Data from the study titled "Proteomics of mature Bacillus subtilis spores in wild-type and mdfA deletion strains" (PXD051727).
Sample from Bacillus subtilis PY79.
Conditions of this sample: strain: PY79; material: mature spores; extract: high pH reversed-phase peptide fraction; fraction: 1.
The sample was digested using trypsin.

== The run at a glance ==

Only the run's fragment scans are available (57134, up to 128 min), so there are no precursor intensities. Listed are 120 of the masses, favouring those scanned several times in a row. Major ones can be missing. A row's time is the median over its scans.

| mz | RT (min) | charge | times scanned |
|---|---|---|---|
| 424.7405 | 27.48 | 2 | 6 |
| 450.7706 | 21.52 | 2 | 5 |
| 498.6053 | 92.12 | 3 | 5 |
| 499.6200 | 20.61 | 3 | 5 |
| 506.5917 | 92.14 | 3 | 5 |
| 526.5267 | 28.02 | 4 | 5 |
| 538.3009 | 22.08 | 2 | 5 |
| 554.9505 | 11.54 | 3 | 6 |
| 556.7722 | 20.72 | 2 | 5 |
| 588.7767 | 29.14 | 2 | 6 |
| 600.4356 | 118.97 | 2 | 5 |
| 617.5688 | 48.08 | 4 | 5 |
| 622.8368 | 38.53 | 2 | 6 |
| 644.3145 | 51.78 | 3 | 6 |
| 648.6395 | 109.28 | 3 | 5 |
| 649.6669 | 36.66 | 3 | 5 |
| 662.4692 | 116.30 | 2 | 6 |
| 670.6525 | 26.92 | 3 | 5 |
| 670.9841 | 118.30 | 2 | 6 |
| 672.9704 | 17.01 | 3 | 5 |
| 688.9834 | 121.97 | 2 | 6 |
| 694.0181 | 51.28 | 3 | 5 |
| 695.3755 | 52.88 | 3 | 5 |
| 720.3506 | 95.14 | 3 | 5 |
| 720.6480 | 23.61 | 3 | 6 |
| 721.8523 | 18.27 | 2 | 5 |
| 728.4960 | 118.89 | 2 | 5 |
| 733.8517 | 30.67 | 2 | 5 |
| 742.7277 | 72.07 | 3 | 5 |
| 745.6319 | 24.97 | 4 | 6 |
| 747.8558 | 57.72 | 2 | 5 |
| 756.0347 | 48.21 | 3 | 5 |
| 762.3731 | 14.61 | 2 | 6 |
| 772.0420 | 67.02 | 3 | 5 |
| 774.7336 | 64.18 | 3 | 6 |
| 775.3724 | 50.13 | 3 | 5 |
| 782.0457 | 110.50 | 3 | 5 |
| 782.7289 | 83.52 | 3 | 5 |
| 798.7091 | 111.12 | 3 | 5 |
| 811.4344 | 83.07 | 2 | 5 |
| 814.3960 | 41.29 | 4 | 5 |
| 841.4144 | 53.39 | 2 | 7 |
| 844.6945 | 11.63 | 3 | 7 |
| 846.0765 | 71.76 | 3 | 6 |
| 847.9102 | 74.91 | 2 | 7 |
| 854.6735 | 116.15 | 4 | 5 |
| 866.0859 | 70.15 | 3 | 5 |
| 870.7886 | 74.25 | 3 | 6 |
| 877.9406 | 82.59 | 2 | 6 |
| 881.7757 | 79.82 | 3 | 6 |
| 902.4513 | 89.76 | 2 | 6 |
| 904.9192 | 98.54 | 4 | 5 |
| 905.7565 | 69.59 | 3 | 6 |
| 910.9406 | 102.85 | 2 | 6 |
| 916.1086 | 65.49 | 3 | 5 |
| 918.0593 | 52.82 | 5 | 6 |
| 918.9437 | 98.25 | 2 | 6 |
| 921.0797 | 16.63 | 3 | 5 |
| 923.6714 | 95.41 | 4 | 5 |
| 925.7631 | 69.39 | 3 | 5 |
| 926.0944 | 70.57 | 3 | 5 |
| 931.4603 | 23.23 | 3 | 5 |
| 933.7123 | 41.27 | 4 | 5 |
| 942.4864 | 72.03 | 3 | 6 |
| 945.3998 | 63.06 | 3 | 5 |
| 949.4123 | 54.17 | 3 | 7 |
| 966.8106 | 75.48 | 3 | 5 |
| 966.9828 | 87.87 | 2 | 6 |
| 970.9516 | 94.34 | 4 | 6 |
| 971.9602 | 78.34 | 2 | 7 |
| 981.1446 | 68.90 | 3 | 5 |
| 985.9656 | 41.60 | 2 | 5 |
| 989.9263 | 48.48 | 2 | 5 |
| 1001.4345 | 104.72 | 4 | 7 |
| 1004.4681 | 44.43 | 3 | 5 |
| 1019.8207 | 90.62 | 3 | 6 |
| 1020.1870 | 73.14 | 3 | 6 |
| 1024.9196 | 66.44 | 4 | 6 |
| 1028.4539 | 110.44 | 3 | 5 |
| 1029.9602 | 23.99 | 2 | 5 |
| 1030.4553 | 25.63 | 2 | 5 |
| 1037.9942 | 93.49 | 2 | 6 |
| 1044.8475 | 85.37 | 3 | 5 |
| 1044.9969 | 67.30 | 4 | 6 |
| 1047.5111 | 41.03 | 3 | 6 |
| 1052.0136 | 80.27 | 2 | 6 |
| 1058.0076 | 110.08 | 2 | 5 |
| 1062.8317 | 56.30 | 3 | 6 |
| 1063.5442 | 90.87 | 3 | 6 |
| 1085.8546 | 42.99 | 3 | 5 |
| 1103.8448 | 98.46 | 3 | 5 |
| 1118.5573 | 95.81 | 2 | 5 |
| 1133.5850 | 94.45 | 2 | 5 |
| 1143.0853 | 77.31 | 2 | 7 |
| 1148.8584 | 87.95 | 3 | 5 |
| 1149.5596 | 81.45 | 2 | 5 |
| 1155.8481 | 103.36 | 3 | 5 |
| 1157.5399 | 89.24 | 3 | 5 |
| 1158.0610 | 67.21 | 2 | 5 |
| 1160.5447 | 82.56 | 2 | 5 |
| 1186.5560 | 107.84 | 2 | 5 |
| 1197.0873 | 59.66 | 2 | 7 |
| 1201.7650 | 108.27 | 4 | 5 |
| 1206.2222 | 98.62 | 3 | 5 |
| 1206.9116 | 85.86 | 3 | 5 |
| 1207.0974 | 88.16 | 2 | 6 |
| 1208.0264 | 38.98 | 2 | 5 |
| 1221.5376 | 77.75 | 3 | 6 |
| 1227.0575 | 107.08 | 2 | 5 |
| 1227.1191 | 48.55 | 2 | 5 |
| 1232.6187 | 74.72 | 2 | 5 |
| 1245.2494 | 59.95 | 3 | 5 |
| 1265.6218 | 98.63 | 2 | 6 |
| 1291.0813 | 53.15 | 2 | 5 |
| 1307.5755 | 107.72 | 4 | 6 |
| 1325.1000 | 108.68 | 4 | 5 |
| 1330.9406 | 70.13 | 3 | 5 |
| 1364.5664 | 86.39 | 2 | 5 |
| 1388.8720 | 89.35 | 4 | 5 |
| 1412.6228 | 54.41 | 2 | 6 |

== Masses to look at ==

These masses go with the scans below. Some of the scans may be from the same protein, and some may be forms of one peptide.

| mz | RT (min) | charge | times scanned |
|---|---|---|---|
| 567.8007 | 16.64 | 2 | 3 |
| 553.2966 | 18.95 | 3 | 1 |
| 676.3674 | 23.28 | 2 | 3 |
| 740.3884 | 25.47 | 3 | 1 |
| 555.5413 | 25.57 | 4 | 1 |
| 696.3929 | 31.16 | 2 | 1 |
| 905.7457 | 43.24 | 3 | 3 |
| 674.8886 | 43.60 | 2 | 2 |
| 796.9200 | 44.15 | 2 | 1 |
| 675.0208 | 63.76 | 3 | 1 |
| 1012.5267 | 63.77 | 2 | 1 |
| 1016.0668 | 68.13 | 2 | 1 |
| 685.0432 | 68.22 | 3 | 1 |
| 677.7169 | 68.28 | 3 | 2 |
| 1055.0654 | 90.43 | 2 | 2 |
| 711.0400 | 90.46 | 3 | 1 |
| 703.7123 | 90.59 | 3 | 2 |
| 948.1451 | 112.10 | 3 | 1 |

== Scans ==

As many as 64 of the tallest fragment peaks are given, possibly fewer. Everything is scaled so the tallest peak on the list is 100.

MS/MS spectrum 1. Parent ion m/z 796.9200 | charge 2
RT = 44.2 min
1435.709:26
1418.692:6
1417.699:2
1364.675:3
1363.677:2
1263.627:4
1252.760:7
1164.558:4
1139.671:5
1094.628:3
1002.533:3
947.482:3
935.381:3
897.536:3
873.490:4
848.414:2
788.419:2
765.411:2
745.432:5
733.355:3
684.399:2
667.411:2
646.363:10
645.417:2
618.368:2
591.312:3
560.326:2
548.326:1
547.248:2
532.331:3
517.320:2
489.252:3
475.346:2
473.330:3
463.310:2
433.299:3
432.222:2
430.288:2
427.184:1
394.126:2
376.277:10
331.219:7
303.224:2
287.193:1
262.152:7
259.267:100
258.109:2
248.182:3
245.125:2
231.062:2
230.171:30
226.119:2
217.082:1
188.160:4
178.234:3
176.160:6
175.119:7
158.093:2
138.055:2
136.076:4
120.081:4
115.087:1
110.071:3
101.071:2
Labelled peaks: imm. Q (101.07) | y1-NH3 (158.09) | y1 (175.12) | cleaved tag (230.17) | y2-NH3 (245.13) | y2 (262.15) | a1 (303.22) | b1 (331.22) | b2 (430.29) | b3 (517.32) | y5 (591.31) | a4 (618.37) | b4 (646.36) | b5 (745.43) | y7 (848.41) | b6 (873.49) | y8 (947.48) | b7 (1002.53)
Putative peptide: [+229.1629]-TVSEVQELSESR (confidence 99%)

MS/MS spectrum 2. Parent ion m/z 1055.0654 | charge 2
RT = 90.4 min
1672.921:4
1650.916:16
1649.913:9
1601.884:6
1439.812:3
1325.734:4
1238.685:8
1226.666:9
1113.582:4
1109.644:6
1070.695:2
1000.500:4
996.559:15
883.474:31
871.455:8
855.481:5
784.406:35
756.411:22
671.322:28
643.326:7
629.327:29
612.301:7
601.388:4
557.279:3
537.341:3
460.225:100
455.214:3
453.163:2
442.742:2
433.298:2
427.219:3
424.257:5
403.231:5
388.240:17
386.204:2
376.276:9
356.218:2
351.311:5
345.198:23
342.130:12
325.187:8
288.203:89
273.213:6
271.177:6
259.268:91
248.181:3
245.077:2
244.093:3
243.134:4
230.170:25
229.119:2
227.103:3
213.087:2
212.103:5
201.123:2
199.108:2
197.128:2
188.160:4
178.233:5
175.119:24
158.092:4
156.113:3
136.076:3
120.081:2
Labelled peaks: y1-NH3 (158.09) | y1 (175.12) | int. EP-CO (199.11) | int. DI-CO (201.12) | int. PN (212.10) | int. DP (213.09) | int. EP (227.10) | int. DI (229.12) | cleaved tag (230.17) | int. LE (243.13) | int. ED (245.08) | y2-NH3 (271.18) | y2 (288.20) | int. PNL (325.19) | int. PED (342.13) | b1 (345.20) | int. ILE (356.22) | y3-NH3 (386.20) | y3 (403.23) | int. PNLV (424.26) | int. PEDI (455.21) | b2 (460.23) | int. PNLVI (537.34) | b3 (557.28) | y5-NH3 (612.30) | y5 (629.33) | a4 (643.33) | b4 (671.32) | a5 (756.41) | b5 (784.41) | a6 (855.48) | y7 (871.46) | b6 (883.47) | b7 (996.56) | y8 (1000.50) | b8 (1109.64) | y9 (1113.58) | y10 (1226.67) | b9 (1238.69) | y11 (1325.73) | y14 (1649.91) | y14 M+1 (1650.92)
Putative peptide: [+229.1629]-DDPNLVILEIEPEDIR (confidence 99%)

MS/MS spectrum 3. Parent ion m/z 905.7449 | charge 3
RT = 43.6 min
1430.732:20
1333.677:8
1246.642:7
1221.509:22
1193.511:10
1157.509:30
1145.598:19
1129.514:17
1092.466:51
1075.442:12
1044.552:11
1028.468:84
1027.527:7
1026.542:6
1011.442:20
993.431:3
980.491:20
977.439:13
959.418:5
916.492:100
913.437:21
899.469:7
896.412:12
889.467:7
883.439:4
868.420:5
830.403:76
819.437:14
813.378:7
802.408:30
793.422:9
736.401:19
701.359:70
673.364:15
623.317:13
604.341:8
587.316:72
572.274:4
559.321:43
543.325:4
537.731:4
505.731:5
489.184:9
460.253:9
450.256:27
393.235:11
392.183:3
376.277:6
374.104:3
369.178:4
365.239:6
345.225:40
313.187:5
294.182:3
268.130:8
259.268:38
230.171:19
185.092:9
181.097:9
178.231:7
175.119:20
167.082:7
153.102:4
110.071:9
Labelled peaks: imm. H (110.07) | int. PS-H2O (167.08) | y1 (175.12) | int. PS (185.09) | cleaved tag (230.17) | y3 (345.23) | a1 (365.24) | int. LYD (392.18) | b1 (393.24) | b2 (450.26) | y4 (460.25) | b7-H2O++ (537.73) | a3 (559.32) | b3 (587.32) | y5 (623.32) | a4 (673.36) | b4 (701.36) | y6 (736.40) | a5 (802.41) | b5-NH3 (813.38) | y7-CH4SO (819.44) | b5 (830.40) | y7 (883.44) | b6-CH4SO (913.44) | y8-CH4SO (916.49) | b6 (977.44) | y8 (980.49) | b7-CH4SO (1028.47) | y9-CH4SO (1044.55) | b7-NH3 (1075.44) | b7 (1092.47) | y10-CH4SO (1145.60) | b8-CH4SO (1157.51) | a8 (1193.51) | b8 (1221.51) | y11-CH4SO (1246.64) | y12-CH4SO (1333.68) | y13-CH4SO (1430.73)
Putative peptide: [+229.1629]-YGHNEM[+15.9949]DEPSTTQPM[+15.9949]LYDAVR (confidence 99%)

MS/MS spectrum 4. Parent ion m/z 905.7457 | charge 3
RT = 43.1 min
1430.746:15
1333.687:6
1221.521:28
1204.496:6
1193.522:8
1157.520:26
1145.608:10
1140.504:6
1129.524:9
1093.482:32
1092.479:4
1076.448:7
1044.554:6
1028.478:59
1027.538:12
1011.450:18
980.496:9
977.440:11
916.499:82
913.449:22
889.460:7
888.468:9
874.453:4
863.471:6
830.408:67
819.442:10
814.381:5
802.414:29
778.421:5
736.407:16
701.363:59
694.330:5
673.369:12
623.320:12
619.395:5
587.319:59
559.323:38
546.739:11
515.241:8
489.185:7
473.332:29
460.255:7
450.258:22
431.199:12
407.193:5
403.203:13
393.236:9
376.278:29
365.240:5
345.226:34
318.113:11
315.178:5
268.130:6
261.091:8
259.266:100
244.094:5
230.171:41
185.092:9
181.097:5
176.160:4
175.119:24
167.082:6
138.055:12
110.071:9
Same precursor as scan 3. Recurring here: that scan's b7, b8, y1, y3, y4, y5, y6 and y8.
Labelled peaks: imm. H (110.07) | y1 (175.12) | cleaved tag (230.17) | y3 (345.23) | a1 (365.24) | b1 (393.24) | b5-NH3++ (407.19) | b2 (450.26) | y4 (460.26) | b7++ (546.74) | a3 (559.32) | b3 (587.32) | y5 (623.32) | a4 (673.37) | b4 (701.36) | y6 (736.41) | a5 (802.41) | y7-CH4SO (819.44) | b5 (830.41) | b6-CH4SO (913.45) | y8-CH4SO (916.50) | b6 (977.44) | y8 (980.50) | b7-CH4SO (1028.48) | y9-CH4SO (1044.55) | b7 (1092.48) | y10-CH4SO (1145.61) | b8-CH4SO (1157.52) | a8 (1193.52) | b8-NH3 (1204.50) | b8 (1221.52) | y12-CH4SO (1333.69) | y13-CH4SO (1430.75)
Putative peptide: [+229.1629]-YGHNEM[+15.9949]DEPSTTQPM[+15.9949]LYDAVR (confidence 99%)

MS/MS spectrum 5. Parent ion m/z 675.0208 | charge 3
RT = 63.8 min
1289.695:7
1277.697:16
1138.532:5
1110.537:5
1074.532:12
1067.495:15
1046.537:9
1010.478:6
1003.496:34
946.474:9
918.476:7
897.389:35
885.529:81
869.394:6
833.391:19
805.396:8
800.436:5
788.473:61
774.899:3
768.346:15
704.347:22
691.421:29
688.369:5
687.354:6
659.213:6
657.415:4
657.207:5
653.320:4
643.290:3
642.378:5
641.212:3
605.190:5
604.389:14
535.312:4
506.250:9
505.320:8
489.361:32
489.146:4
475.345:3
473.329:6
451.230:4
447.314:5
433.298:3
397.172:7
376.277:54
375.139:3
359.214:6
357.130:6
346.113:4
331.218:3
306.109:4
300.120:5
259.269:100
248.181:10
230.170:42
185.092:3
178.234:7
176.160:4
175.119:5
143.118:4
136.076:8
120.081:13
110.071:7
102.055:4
Labelled peaks: imm. E (102.06) | imm. F (120.08) | int. PS (185.09) | cleaved tag (230.17) | int. PSD (300.12) | a1 (331.22) | b1 (359.21) | y1 (376.28) | int. PPSD (397.17) | y2 (489.36) | b2 (506.25) | y3 (604.39) | b3 (653.32) | y4 (691.42) | b4-CH4SO (704.35) | b4 (768.35) | y5 (788.47) | b5-CH4SO (833.39) | a5 (869.39) | y6 (885.53) | b5 (897.39) | b6-CH4SO (946.47) | b7-CH4SO (1003.50) | b6 (1010.48) | b7 (1067.50) | b8-CH4SO (1074.53) | a8 (1110.54) | b8 (1138.53)
Putative peptide: [+229.1629]-EM[+15.9949]FDELGAPPSDIK[+229.1629] (confidence 99%)

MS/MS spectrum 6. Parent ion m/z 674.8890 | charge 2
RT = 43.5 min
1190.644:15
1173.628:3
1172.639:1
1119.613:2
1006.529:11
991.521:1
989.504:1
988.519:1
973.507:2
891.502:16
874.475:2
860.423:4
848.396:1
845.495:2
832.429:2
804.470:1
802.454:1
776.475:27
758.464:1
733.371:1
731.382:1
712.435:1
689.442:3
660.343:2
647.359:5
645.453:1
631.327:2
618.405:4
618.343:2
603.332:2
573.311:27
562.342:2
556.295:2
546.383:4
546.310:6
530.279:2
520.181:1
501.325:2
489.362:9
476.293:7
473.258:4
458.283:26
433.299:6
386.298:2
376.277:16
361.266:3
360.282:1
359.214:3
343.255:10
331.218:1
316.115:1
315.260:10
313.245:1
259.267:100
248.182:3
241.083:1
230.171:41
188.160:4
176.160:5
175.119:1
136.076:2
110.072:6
Labelled peaks: cleaved tag (230.17) | a1 (315.26) | b1 (343.26) | y1 (376.28) | b2 (458.28) | y2 (489.36) | b3 (573.31) | y3 (618.41) | b4 (660.34) | y4 (689.44) | b5 (731.38) | y5-H2O (758.46) | y5 (776.48) | a6 (832.43) | b6 (860.42) | y6-NH3 (874.48) | y6 (891.50) | b7 (973.51) | y7-H2O (988.52) | y7-NH3 (989.50) | y7 (1006.53)
Putative peptide: [+229.1629]-IN[+0.9840]N[+0.9840]SAELK[+229.1629] (confidence 99%)

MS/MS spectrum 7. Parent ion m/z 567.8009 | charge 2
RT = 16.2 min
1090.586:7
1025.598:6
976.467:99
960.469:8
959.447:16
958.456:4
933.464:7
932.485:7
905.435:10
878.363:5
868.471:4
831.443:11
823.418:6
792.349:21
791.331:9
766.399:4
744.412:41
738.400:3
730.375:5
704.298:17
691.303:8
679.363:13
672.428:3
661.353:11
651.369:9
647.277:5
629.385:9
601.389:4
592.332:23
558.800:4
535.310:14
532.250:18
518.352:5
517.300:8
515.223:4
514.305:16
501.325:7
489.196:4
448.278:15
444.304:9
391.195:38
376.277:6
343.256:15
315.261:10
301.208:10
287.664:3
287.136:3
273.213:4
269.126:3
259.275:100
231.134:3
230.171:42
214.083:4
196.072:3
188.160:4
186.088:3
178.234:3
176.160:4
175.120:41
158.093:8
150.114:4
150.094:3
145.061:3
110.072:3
Labelled peaks: y1-NH3 (158.09) | y1 (175.12) | cleaved tag (230.17) | y2-NH3 (287.14) | a1 (315.26) | b1 (343.26) | y3 (391.20) | b2 (444.30) | y4-NH3 (489.20) | b3 (501.33) | p-H2O++ (558.80) | a4 (601.39) | b4 (629.39) | y6 (691.30) | b5 (744.41) | y7 (792.35) | b6 (831.44)
Putative peptide: [+229.1629]-LTGQDSER (confidence 99%)

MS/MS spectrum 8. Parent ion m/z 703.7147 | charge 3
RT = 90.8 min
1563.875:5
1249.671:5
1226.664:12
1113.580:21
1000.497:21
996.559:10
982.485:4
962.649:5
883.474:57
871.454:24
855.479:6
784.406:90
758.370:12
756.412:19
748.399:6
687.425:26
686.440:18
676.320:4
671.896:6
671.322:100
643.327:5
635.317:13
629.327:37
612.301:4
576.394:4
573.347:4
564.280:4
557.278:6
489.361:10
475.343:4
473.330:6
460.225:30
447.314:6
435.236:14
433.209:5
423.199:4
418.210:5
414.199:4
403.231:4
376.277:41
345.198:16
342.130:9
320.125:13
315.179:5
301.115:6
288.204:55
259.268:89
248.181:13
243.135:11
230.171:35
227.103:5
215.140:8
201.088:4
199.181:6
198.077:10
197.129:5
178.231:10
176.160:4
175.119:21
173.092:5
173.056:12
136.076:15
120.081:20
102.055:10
Same neutral mass as scan 2, in a different charge state and at about the same time. Shared peaks include that scan's y1, y2, y3, y5, y7, y8, y9 and y10.
Labelled peaks: imm. E (102.06) | y1 (175.12) | int. LE-CO (215.14) | int. EP (227.10) | cleaved tag (230.17) | int. LE (243.14) | y2 (288.20) | int. PED (342.13) | b1 (345.20) | y3 (403.23) | b2 (460.23) | b3 (557.28) | y5-NH3 (612.30) | y5 (629.33) | a4 (643.33) | b4 (671.32) | a5 (756.41) | y6 (758.37) | b5 (784.41) | a6 (855.48) | y7 (871.45) | b6 (883.47) | y8-H2O (982.49) | b7 (996.56) | y8 (1000.50) | y9 (1113.58) | y10 (1226.66)
Putative peptide: [+229.1629]-DDPNLVILEIEPEDIR (confidence 99%)

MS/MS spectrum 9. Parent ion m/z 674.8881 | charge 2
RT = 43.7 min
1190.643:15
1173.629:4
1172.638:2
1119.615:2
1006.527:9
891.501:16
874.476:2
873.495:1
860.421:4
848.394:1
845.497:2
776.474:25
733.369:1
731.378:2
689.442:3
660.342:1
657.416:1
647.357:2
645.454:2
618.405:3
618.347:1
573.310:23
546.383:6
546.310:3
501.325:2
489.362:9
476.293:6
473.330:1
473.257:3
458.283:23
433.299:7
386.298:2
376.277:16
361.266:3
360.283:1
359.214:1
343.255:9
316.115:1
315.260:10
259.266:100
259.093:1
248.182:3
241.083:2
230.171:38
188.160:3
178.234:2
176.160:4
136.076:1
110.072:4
Same precursor as scan 6 and at about the same time. Shared peaks include scan 6's b6, y1, y2, y3, y4, y5, y6 and y7.
Labelled peaks: cleaved tag (230.17) | a1 (315.26) | b1 (343.26) | y1 (376.28) | b2 (458.28) | y2 (489.36) | b3 (573.31) | y3 (618.41) | b4 (660.34) | y4 (689.44) | b5 (731.38) | y5 (776.47) | b6 (860.42) | y6-H2O (873.50) | y6-NH3 (874.48) | y6 (891.50) | y7 (1006.53)
Putative peptide: [+229.1629]-IN[+0.9840]N[+0.9840]SAELK[+229.1629] (confidence 99%)

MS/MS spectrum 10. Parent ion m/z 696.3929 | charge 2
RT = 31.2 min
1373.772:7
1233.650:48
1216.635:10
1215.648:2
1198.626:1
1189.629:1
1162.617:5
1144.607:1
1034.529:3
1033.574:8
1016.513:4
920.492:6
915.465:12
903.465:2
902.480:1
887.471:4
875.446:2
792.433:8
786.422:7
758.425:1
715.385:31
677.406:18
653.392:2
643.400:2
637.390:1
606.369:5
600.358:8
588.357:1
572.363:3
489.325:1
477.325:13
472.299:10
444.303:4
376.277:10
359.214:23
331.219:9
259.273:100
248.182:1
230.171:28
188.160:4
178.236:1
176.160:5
Labelled peaks: cleaved tag (230.17) | a1 (331.22) | b1 (359.21) | y1 (376.28) | a2 (444.30) | b2 (472.30) | y2 (477.33) | a3 (572.36) | y3-H2O (588.36) | b3 (600.36) | y3 (606.37) | y4 (677.41) | b4 (715.39) | a5 (758.43) | b5 (786.42) | y5 (792.43) | a6 (887.47) | y6-H2O (902.48) | y6-NH3 (903.47) | b6 (915.47) | y6 (920.49) | b7 (1016.51) | y7 (1033.57)
Putative peptide: [+229.1629]-ELQDAETK[+229.1629] (confidence 99%)

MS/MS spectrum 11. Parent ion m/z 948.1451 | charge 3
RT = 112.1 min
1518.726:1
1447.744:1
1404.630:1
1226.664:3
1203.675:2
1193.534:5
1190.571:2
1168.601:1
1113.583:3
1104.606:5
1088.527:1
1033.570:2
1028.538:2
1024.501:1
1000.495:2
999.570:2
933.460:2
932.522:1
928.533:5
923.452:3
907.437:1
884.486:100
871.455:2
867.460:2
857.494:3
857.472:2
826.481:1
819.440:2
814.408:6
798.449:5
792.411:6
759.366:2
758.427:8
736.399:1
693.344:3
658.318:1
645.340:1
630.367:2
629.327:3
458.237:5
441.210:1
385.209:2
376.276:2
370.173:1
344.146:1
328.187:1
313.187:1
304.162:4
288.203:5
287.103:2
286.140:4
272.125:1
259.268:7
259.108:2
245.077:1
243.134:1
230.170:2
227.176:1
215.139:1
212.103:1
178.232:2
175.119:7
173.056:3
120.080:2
Labelled peaks: imm. F (120.08) | y1 (175.12) | cleaved tag (230.17) | y2 (288.20) | y5 (629.33) | b10++ (759.37) | y7 (871.46) | y8 (1000.50) | y9 (1113.58) | b7 (1193.53) | y10 (1226.66) | b9 (1404.63)
Putative peptide: [+229.1629]-WFDGK[+100.0160]DDPNLVILEIEPEDIR (confidence 35%); or anything else (confidence 65%)

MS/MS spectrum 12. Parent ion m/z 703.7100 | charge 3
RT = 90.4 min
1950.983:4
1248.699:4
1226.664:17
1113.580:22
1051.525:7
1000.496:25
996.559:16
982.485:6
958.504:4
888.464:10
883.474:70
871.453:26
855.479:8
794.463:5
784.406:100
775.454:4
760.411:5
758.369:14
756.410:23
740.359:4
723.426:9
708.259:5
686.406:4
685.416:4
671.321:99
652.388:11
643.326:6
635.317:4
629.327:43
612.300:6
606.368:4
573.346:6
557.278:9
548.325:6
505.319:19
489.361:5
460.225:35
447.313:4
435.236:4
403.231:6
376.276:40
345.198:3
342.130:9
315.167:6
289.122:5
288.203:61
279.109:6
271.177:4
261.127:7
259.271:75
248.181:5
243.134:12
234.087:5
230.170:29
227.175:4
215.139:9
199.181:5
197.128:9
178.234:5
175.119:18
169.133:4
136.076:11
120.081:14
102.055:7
Same neutral mass as scan 2, at another charge and at about the same time. The peaks in common include scan 2's y1, y2, y3, y5, y7, y8, y9 and y10.
Labelled peaks: imm. E (102.06) | y1 (175.12) | int. IL-CO (199.18) | int. LE-CO (215.14) | int. IL (227.18) | cleaved tag (230.17) | int. LE (243.13) | y2-NH3 (271.18) | y2 (288.20) | y5++ (315.17) | int. PED (342.13) | b1 (345.20) | y3 (403.23) | b2 (460.23) | b3 (557.28) | y5-NH3 (612.30) | y5 (629.33) | a4 (643.33) | b4 (671.32) | y6-H2O (740.36) | a5 (756.41) | y6 (758.37) | b5 (784.41) | a6 (855.48) | y7 (871.45) | b6 (883.47) | y8-H2O (982.49) | b7 (996.56) | y8 (1000.50) | y9 (1113.58) | y10 (1226.66)
Putative peptide: [+229.1629]-DDPNLVILEIEPEDIR (confidence 99%)

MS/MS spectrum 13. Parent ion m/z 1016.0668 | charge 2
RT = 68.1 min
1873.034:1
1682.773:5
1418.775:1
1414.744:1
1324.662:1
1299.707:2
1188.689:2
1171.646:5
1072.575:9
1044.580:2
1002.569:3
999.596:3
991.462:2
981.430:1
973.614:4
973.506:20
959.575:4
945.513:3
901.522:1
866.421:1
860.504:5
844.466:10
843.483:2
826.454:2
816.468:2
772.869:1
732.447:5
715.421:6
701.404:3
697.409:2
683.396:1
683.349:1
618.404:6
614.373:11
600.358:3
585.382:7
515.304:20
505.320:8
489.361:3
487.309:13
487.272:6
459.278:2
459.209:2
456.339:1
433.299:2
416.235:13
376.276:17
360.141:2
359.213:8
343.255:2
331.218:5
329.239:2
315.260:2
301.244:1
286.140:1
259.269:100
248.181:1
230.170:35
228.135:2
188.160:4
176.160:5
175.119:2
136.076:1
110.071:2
Labelled peaks: int. VQ (228.14) | cleaved tag (230.17) | a1 (331.22) | b1 (359.21) | int. TEE (360.14) | y1 (376.28) | b2 (416.24) | int. VTEE (459.21) | a3 (487.31) | y2 (505.32) | b3 (515.30) | b4 (614.37) | y3 (618.40) | b5-H2O (697.41) | b5 (715.42) | y4 (732.45) | a6 (816.47) | b6-H2O (826.45) | y5-NH3 (843.48) | b6 (844.47) | y5 (860.50) | a7 (945.51) | y6 (959.58) | b7 (973.51) | a8 (1044.58) | b8 (1072.58) | b9 (1171.65) | b10 (1299.71)
Putative peptide: [+229.1629]-EGVVTEEVVQNIEK[+229.1629] (confidence 99%)

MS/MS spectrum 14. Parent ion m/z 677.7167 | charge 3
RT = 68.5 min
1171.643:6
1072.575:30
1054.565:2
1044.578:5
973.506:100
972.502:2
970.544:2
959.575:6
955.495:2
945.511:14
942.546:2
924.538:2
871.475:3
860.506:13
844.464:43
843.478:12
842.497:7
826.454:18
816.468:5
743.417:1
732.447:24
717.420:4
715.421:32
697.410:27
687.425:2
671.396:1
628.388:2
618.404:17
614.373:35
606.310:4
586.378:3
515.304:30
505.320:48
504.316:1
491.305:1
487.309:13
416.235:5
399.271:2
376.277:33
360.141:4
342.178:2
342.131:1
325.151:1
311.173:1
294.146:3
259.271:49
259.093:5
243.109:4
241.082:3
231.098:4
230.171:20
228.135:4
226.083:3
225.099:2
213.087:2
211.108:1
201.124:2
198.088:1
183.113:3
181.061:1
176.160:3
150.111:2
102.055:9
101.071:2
Same neutral mass as scan 13, in a different charge state and at about the same time. Shared peaks include scan 13's b8, b9, y1, y2, y3, y4, y5 and y6.
Labelled peaks: imm. Q (101.07) | imm. E (102.06) | int. VT-H2O (183.11) | int. VT (201.12) | int. TE-H2O (213.09) | int. VQ (228.14) | cleaved tag (230.17) | int. TE (231.10) | int. EE-H2O (241.08) | int. QN (243.11) | int. EE (259.09) | int. TEE-H2O (342.13) | int. VQN (342.18) | int. TEE (360.14) | y1 (376.28) | b2 (416.24) | a3 (487.31) | y2 (505.32) | b3 (515.30) | a4 (586.38) | b4 (614.37) | y3 (618.40) | a5 (687.43) | b5-H2O (697.41) | b5 (715.42) | y4 (732.45) | a6 (816.47) | b6-H2O (826.45) | y5-H2O (842.50) | y5-NH3 (843.48) | b6 (844.46) | y5 (860.51) | y6-NH3 (942.55) | a7 (945.51) | b7-H2O (955.50) | y6 (959.58) | b7 (973.51) | a8 (1044.58) | b8-H2O (1054.57) | b8 (1072.58) | b9 (1171.64)
Putative peptide: [+229.1629]-EGVVTEEVVQNIEK[+229.1629] (confidence 99%)

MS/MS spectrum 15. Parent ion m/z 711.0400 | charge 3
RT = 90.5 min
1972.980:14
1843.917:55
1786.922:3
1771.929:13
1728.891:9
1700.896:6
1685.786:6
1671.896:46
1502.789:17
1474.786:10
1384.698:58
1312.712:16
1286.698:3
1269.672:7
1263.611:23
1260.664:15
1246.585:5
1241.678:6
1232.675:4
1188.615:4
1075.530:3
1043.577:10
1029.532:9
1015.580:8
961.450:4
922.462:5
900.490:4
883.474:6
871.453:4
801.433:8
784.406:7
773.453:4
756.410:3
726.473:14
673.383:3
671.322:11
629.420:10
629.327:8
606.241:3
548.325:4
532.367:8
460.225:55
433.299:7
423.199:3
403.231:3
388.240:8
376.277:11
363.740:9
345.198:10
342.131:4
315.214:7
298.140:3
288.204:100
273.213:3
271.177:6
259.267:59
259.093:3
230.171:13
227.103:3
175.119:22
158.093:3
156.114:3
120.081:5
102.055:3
Relative to scan 8, this peptide measures about 21.98 Da heavier. The peaks in common include scan 8's b4, b5, b6, y1, y2, y3, y5 and y7.
Labelled peaks: imm. E (102.06) | y1-NH3 (158.09) | y1 (175.12) | int. EP (227.10) | cleaved tag (230.17) | y2-NH3 (271.18) | y2 (288.20) | int. PED (342.13) | b1 (345.20) | y3 (403.23) | b2 (460.23) | y5 (629.33) | b4 (671.32) | a5 (756.41) | b5 (784.41) | y7 (871.45) | b6 (883.47) | a9 (1232.68) | b9 (1260.66) | b11 (1502.79) | y14 (1671.90) | a13 (1700.90) | b13 (1728.89) | y15 (1786.92) | b14 (1843.92)
Putative peptide: [+229.1629]-DDPNLVILEIEPEDIR and a sodium ion in place of a proton (+21.982 Da), position not fixed by the fragments (confidence 90%)

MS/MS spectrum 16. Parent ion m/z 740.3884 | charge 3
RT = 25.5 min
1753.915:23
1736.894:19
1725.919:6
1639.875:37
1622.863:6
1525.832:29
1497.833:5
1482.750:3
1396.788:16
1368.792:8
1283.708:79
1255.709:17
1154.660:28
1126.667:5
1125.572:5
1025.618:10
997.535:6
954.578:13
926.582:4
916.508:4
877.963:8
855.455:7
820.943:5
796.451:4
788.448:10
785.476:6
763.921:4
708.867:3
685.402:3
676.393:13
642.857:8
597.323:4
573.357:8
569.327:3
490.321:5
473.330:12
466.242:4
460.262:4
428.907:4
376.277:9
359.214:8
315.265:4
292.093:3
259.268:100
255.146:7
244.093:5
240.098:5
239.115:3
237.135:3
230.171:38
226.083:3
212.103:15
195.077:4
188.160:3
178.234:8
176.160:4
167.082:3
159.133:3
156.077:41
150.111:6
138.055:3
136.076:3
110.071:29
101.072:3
Labelled peaks: imm. H (110.07) | y1 (156.08) | int. NP (212.10) | int. EN-H2O (226.08) | cleaved tag (230.17) | y2-H2O (237.14) | int. TH (239.12) | int. EN (244.09) | y2 (255.15) | b1 (359.21) | b2 (460.26) | y4 (466.24) | a3 (569.33) | b3 (597.32) | a4 (926.58) | b4 (954.58) | b5 (1025.62) | a6 (1126.67) | b6 (1154.66) | a7 (1255.71) | b7 (1283.71) | a8 (1368.79) | b8 (1396.79) | a9 (1497.83) | b9 (1525.83) | b10 (1639.88) | a11 (1725.92) | b11-NH3 (1736.89) | b11 (1753.92)
Putative peptide: [+229.1629]-ETHK[+229.1629]AEEIENNPNVH (confidence 99%)

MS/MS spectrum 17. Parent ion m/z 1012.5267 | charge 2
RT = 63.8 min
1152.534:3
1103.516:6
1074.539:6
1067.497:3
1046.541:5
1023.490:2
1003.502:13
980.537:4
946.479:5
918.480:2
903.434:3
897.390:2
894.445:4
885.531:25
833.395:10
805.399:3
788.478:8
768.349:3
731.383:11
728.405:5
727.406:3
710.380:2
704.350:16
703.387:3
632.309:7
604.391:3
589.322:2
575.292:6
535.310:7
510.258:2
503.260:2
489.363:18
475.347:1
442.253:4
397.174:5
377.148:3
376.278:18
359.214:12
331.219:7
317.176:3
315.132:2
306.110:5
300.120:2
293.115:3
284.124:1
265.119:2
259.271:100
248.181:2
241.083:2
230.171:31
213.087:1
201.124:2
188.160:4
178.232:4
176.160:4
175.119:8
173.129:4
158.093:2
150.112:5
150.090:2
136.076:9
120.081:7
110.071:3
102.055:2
Labelled peaks: imm. E (102.06) | imm. F (120.08) | cleaved tag (230.17) | int. PSD (300.12) | a1 (331.22) | b1 (359.21) | y1 (376.28) | int. PPSD (397.17) | b2-CH4SO (442.25) | y2 (489.36) | int. PPSDI (510.26) | b3-CH4SO (589.32) | y3 (604.39) | b4-CH4SO (704.35) | b4 (768.35) | y5 (788.48) | b5-CH4SO (833.40) | y6 (885.53) | b5 (897.39) | b6-CH4SO (946.48) | b7-CH4SO (1003.50) | b7 (1067.50) | b8-CH4SO (1074.54)
Putative peptide: [+229.1629]-EM[+15.9949]FDELGAPPSDIK[+229.1629] as its M+1 isotope (confidence 99%)

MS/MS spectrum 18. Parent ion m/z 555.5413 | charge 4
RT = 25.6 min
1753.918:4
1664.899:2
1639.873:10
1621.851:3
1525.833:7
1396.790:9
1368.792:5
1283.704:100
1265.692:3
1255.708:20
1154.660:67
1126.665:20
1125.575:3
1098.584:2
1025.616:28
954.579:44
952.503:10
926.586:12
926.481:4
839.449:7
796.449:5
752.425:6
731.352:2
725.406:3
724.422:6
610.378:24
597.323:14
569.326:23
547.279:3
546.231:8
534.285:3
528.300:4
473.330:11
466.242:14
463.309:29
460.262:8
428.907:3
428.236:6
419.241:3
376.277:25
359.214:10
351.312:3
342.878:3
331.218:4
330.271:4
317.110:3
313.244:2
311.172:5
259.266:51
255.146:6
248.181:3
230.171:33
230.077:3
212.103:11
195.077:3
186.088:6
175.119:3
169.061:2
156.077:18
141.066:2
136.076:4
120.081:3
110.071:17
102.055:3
The same neutral mass as scan 16, in a different charge state and at about the same time. The peaks in common include scan 16's b7, b8, b9, b10, b11, y1, y2 and y4.
Labelled peaks: imm. E (102.06) | imm. H (110.07) | y1 (156.08) | int. NP (212.10) | cleaved tag (230.17) | y2 (255.15) | int. PNV (311.17) | a1 (331.22) | b1 (359.21) | b2 (460.26) | y4 (466.24) | a3 (569.33) | b3 (597.32) | a4 (926.59) | b4 (954.58) | b5 (1025.62) | a6 (1126.67) | b6 (1154.66) | a7 (1255.71) | b7-H2O (1265.69) | b7 (1283.70) | a8 (1368.79) | b8 (1396.79) | b9 (1525.83) | b10-H2O (1621.85) | b10 (1639.87) | b11 (1753.92)
Putative peptide: [+229.1629]-ETHK[+229.1629]AEEIENNPNVH (confidence 99%)

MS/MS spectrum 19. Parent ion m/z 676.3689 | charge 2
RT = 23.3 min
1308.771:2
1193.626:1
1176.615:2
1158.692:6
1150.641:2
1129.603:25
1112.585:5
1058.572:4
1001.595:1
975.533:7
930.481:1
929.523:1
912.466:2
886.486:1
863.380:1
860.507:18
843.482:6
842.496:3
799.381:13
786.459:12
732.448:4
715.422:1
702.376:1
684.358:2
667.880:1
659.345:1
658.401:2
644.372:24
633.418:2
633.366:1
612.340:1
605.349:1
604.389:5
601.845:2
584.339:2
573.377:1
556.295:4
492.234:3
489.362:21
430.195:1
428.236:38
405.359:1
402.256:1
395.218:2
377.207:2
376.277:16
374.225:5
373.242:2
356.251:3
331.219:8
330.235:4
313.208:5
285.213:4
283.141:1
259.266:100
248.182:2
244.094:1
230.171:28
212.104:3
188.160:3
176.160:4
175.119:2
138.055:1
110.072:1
Labelled peaks: cleaved tag (230.17) | y1 (376.28) | b1 (377.21) | b2-CH4SO (428.24) | y2 (489.36) | b2 (492.23) | b3-CH4SO (556.30) | y3 (604.39) | p-CH4SO++ (644.37) | b4-CH4SO (684.36) | y4-NH3 (715.42) | y4 (732.45) | b5-CH4SO (799.38) | y5-H2O (842.50) | y5-NH3 (843.48) | y5 (860.51) | b5 (863.38) | b6-CH4SO (912.47) | y6 (975.53)
Putative peptide: [+229.1629]-M[+15.9949]N[+0.9840]QQDIK[+229.1629] (confidence 99%)

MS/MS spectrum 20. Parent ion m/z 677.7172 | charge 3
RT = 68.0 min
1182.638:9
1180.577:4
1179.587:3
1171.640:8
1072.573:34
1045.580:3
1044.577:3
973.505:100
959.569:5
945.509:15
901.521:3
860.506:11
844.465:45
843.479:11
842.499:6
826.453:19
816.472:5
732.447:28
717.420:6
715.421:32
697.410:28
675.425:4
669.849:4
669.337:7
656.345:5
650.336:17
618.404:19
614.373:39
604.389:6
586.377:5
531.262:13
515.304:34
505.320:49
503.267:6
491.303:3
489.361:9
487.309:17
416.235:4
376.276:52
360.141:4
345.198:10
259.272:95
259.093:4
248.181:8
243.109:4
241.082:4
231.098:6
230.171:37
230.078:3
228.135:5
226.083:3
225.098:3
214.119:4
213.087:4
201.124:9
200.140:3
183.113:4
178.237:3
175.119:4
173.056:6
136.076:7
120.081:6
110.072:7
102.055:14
The same precursor as scan 14. The peaks in common include that scan's b8, b9, y1, y2, y3, y4, y5 and y6.
Labelled peaks: imm. E (102.06) | int. VT-H2O (183.11) | int. VQ-CO (200.14) | int. VT (201.12) | int. TE-H2O (213.09) | int. VQ (228.14) | cleaved tag (230.17) | int. TE (231.10) | int. EE-H2O (241.08) | int. QN (243.11) | int. EE (259.09) | int. TEE (360.14) | y1 (376.28) | b2 (416.24) | a3 (487.31) | y2 (505.32) | b3 (515.30) | a4 (586.38) | b4 (614.37) | y3 (618.40) | b5-H2O (697.41) | b5 (715.42) | y4 (732.45) | a6 (816.47) | b6-H2O (826.45) | y5-H2O (842.50) | y5-NH3 (843.48) | b6 (844.47) | y5 (860.51) | a7 (945.51) | y6 (959.57) | b7 (973.51) | a8 (1044.58) | a8 M+1 (1045.58) | b8 (1072.57) | b9 (1171.64)
Putative peptide: [+229.1629]-EGVVTEEVVQNIEK[+229.1629] (confidence 99%)

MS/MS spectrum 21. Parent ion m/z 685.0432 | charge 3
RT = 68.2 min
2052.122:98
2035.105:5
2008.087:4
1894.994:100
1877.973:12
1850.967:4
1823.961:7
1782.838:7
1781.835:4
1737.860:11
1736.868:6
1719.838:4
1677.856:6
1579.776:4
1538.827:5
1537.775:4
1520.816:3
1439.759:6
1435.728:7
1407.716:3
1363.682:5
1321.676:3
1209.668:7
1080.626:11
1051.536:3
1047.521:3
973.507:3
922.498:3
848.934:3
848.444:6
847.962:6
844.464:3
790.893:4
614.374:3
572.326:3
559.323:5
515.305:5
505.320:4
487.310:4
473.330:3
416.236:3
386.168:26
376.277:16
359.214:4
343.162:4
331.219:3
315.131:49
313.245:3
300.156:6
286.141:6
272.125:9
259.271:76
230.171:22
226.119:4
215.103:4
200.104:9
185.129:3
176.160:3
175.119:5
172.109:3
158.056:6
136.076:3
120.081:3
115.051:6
Labelled peaks: -
Putative peptide: not identified

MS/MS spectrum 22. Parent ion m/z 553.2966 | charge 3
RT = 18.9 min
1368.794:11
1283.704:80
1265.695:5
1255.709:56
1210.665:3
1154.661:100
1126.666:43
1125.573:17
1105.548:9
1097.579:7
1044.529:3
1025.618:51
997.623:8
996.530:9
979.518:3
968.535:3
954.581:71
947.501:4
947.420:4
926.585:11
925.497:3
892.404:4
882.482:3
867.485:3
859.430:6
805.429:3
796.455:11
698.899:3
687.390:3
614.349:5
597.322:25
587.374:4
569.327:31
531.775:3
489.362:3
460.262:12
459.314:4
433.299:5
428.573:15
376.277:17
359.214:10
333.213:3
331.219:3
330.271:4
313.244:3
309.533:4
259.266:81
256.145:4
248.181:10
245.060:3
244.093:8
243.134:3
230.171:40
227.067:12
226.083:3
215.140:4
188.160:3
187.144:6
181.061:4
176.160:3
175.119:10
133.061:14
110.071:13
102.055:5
Relative to scan 18, this peptide measures about 561.27 Da lighter. Recurring here: that scan's b1, b2, b3, b4, b5, b6 and b7.
Labelled peaks: imm. E (102.06) | imm. H (110.07) | y1 (133.06) | int. EI-CO (215.14) | cleaved tag (230.17) | int. EI (243.13) | y2-H2O (244.09) | a1 (331.22) | b1 (359.21) | b2 (460.26) | a3 (569.33) | b3 (597.32) | int. K[+229.1629]AEE (687.39) | b8++ (698.90) | a4 (926.59) | b4 (954.58) | a5 (997.62) | b5 (1025.62) | a6 (1126.67) | b6 (1154.66) | a7 (1255.71) | b7-H2O (1265.70) | b7 (1283.70)
Putative peptide: [+229.1629]-ETHK[+229.1629]AEEIEN (confidence 99%)

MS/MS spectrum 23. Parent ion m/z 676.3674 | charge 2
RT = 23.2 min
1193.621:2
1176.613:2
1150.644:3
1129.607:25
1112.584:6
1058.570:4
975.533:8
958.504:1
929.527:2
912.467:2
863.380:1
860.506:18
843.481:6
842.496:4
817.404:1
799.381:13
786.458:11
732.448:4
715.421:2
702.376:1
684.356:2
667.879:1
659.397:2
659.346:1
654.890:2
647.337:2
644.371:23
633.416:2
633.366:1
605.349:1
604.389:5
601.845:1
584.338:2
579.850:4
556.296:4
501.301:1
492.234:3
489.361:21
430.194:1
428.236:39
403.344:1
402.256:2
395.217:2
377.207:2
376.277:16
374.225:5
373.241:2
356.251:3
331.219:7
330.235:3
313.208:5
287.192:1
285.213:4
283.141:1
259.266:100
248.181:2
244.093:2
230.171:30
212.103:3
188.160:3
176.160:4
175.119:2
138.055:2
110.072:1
Same precursor as scan 19 and at about the same time. Recurring here: that scan's b2, b5, y1, y2, y3, y4, y5 and y6.
Labelled peaks: cleaved tag (230.17) | y1 (376.28) | b1 (377.21) | b2-CH4SO (428.24) | y2 (489.36) | b2 (492.23) | b3-CH4SO (556.30) | y3 (604.39) | p-CH4SO++ (644.37) | b4-CH4SO (684.36) | y4-NH3 (715.42) | y4 (732.45) | b5-CH4SO (799.38) | y5-H2O (842.50) | y5-NH3 (843.48) | y5 (860.51) | b5 (863.38) | b6-CH4SO (912.47) | y6-NH3 (958.50) | y6 (975.53)
Putative peptide: [+229.1629]-M[+15.9949]N[+0.9840]QQDIK[+229.1629] (confidence 99%)

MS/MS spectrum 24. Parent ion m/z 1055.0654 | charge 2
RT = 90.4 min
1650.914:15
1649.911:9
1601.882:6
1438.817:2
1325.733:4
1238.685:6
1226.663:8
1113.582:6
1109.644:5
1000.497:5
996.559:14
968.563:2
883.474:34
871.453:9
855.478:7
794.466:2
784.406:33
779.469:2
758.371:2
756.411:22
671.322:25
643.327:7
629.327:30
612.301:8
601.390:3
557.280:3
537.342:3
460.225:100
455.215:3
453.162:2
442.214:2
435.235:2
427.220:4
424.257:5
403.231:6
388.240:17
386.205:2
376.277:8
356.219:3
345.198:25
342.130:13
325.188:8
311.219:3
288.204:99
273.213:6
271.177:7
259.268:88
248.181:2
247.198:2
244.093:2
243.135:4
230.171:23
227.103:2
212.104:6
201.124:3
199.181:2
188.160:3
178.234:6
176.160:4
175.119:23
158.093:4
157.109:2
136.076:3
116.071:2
Same precursor as scan 2 and at about the same time. The peaks in common include that scan's y3, y5, y7, y8, y9, y10, y11 and y14.
Labelled peaks: y1-H2O (157.11) | y1-NH3 (158.09) | y1 (175.12) | int. PN (212.10) | int. EP (227.10) | cleaved tag (230.17) | int. LE (243.14) | y2-NH3 (271.18) | y2 (288.20) | int. PNL (325.19) | int. PED (342.13) | b1 (345.20) | int. ILE (356.22) | y3-NH3 (386.21) | y3 (403.23) | int. PNLV (424.26) | b2-H2O (442.21) | int. PEDI (455.22) | b2 (460.23) | int. PNLVI (537.34) | b3 (557.28) | y5-NH3 (612.30) | y5 (629.33) | a4 (643.33) | b4 (671.32) | a5 (756.41) | y6 (758.37) | b5 (784.41) | a6 (855.48) | y7 (871.45) | b6 (883.47) | a7 (968.56) | b7 (996.56) | y8 (1000.50) | b8 (1109.64) | y9 (1113.58) | y10 (1226.66) | b9 (1238.69) | y11 (1325.73) | y12 (1438.82) | y14 (1649.91) | y14 M+1 (1650.91)
Putative peptide: [+229.1629]-DDPNLVILEIEPEDIR (confidence 99%)

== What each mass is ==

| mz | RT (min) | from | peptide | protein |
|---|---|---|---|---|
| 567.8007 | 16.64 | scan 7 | [+229.1629]-LTGQDSER | odhA |
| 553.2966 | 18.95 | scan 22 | [+229.1629]-ETHK[+229.1629]AEEIEN | ydaG |
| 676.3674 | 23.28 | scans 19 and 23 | [+229.1629]-M[+15.9949]N[+0.9840]QQDIK[+229.1629] | ydaG |
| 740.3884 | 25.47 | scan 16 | [+229.1629]-ETHK[+229.1629]AEEIENNPNVH | ydaG |
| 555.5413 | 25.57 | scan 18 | [+229.1629]-ETHK[+229.1629]AEEIENNPNVH | ydaG |
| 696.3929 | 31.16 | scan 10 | [+229.1629]-ELQDAETK[+229.1629] | odhA |
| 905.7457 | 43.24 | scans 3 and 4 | [+229.1629]-YGHNEM[+15.9949]DEPSTTQPM[+15.9949]LYDAVR | odhA |
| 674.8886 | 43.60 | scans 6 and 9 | [+229.1629]-IN[+0.9840]N[+0.9840]SAELK[+229.1629] | ydaG |
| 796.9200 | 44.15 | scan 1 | [+229.1629]-TVSEVQELSESR | odhA |
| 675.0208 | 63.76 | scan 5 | [+229.1629]-EM[+15.9949]FDELGAPPSDIK[+229.1629] | odhA |
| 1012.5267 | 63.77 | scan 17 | [+229.1629]-EM[+15.9949]FDELGAPPSDIK[+229.1629] as its M+1 isotope | odhA |
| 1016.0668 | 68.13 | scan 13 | [+229.1629]-EGVVTEEVVQNIEK[+229.1629] | odhA |
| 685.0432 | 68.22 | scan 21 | unassigned | - |
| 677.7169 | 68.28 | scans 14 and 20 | [+229.1629]-EGVVTEEVVQNIEK[+229.1629] | odhA |
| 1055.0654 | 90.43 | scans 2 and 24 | [+229.1629]-DDPNLVILEIEPEDIR | ydaG |
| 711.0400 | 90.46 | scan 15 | [+229.1629]-DDPNLVILEIEPEDIR plus a sodium ion in place of a proton (+21.982 Da), site not determined | ydaG |
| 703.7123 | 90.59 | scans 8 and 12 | [+229.1629]-DDPNLVILEIEPEDIR | ydaG |
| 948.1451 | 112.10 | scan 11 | [+229.1629]-WFDGK[+100.0160]DDPNLVILEIEPEDIR (only a guess) | ydaG, if the peptide is right |

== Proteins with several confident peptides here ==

- Scans 1, 3, 4, 5, 7, 10, 13, 14, 17 and 20: 6 peptides of 2-oxoglutarate dehydrogenase E1 component (odhA, P23129). These scans cover residues 43-56, 304-311, 463-483, 499-512, 617-624 and 794-805 of its 944 residues.
- Scans 2, 6, 8, 9, 12, 15, 16, 18, 19, 22, 23 and 24: 5 peptides of General stress protein 26 (ydaG, P80238). These scans cover residues 1-7, 51-65, 88-95 and 111-126 of its 140 residues. Scan 11 may belong here too.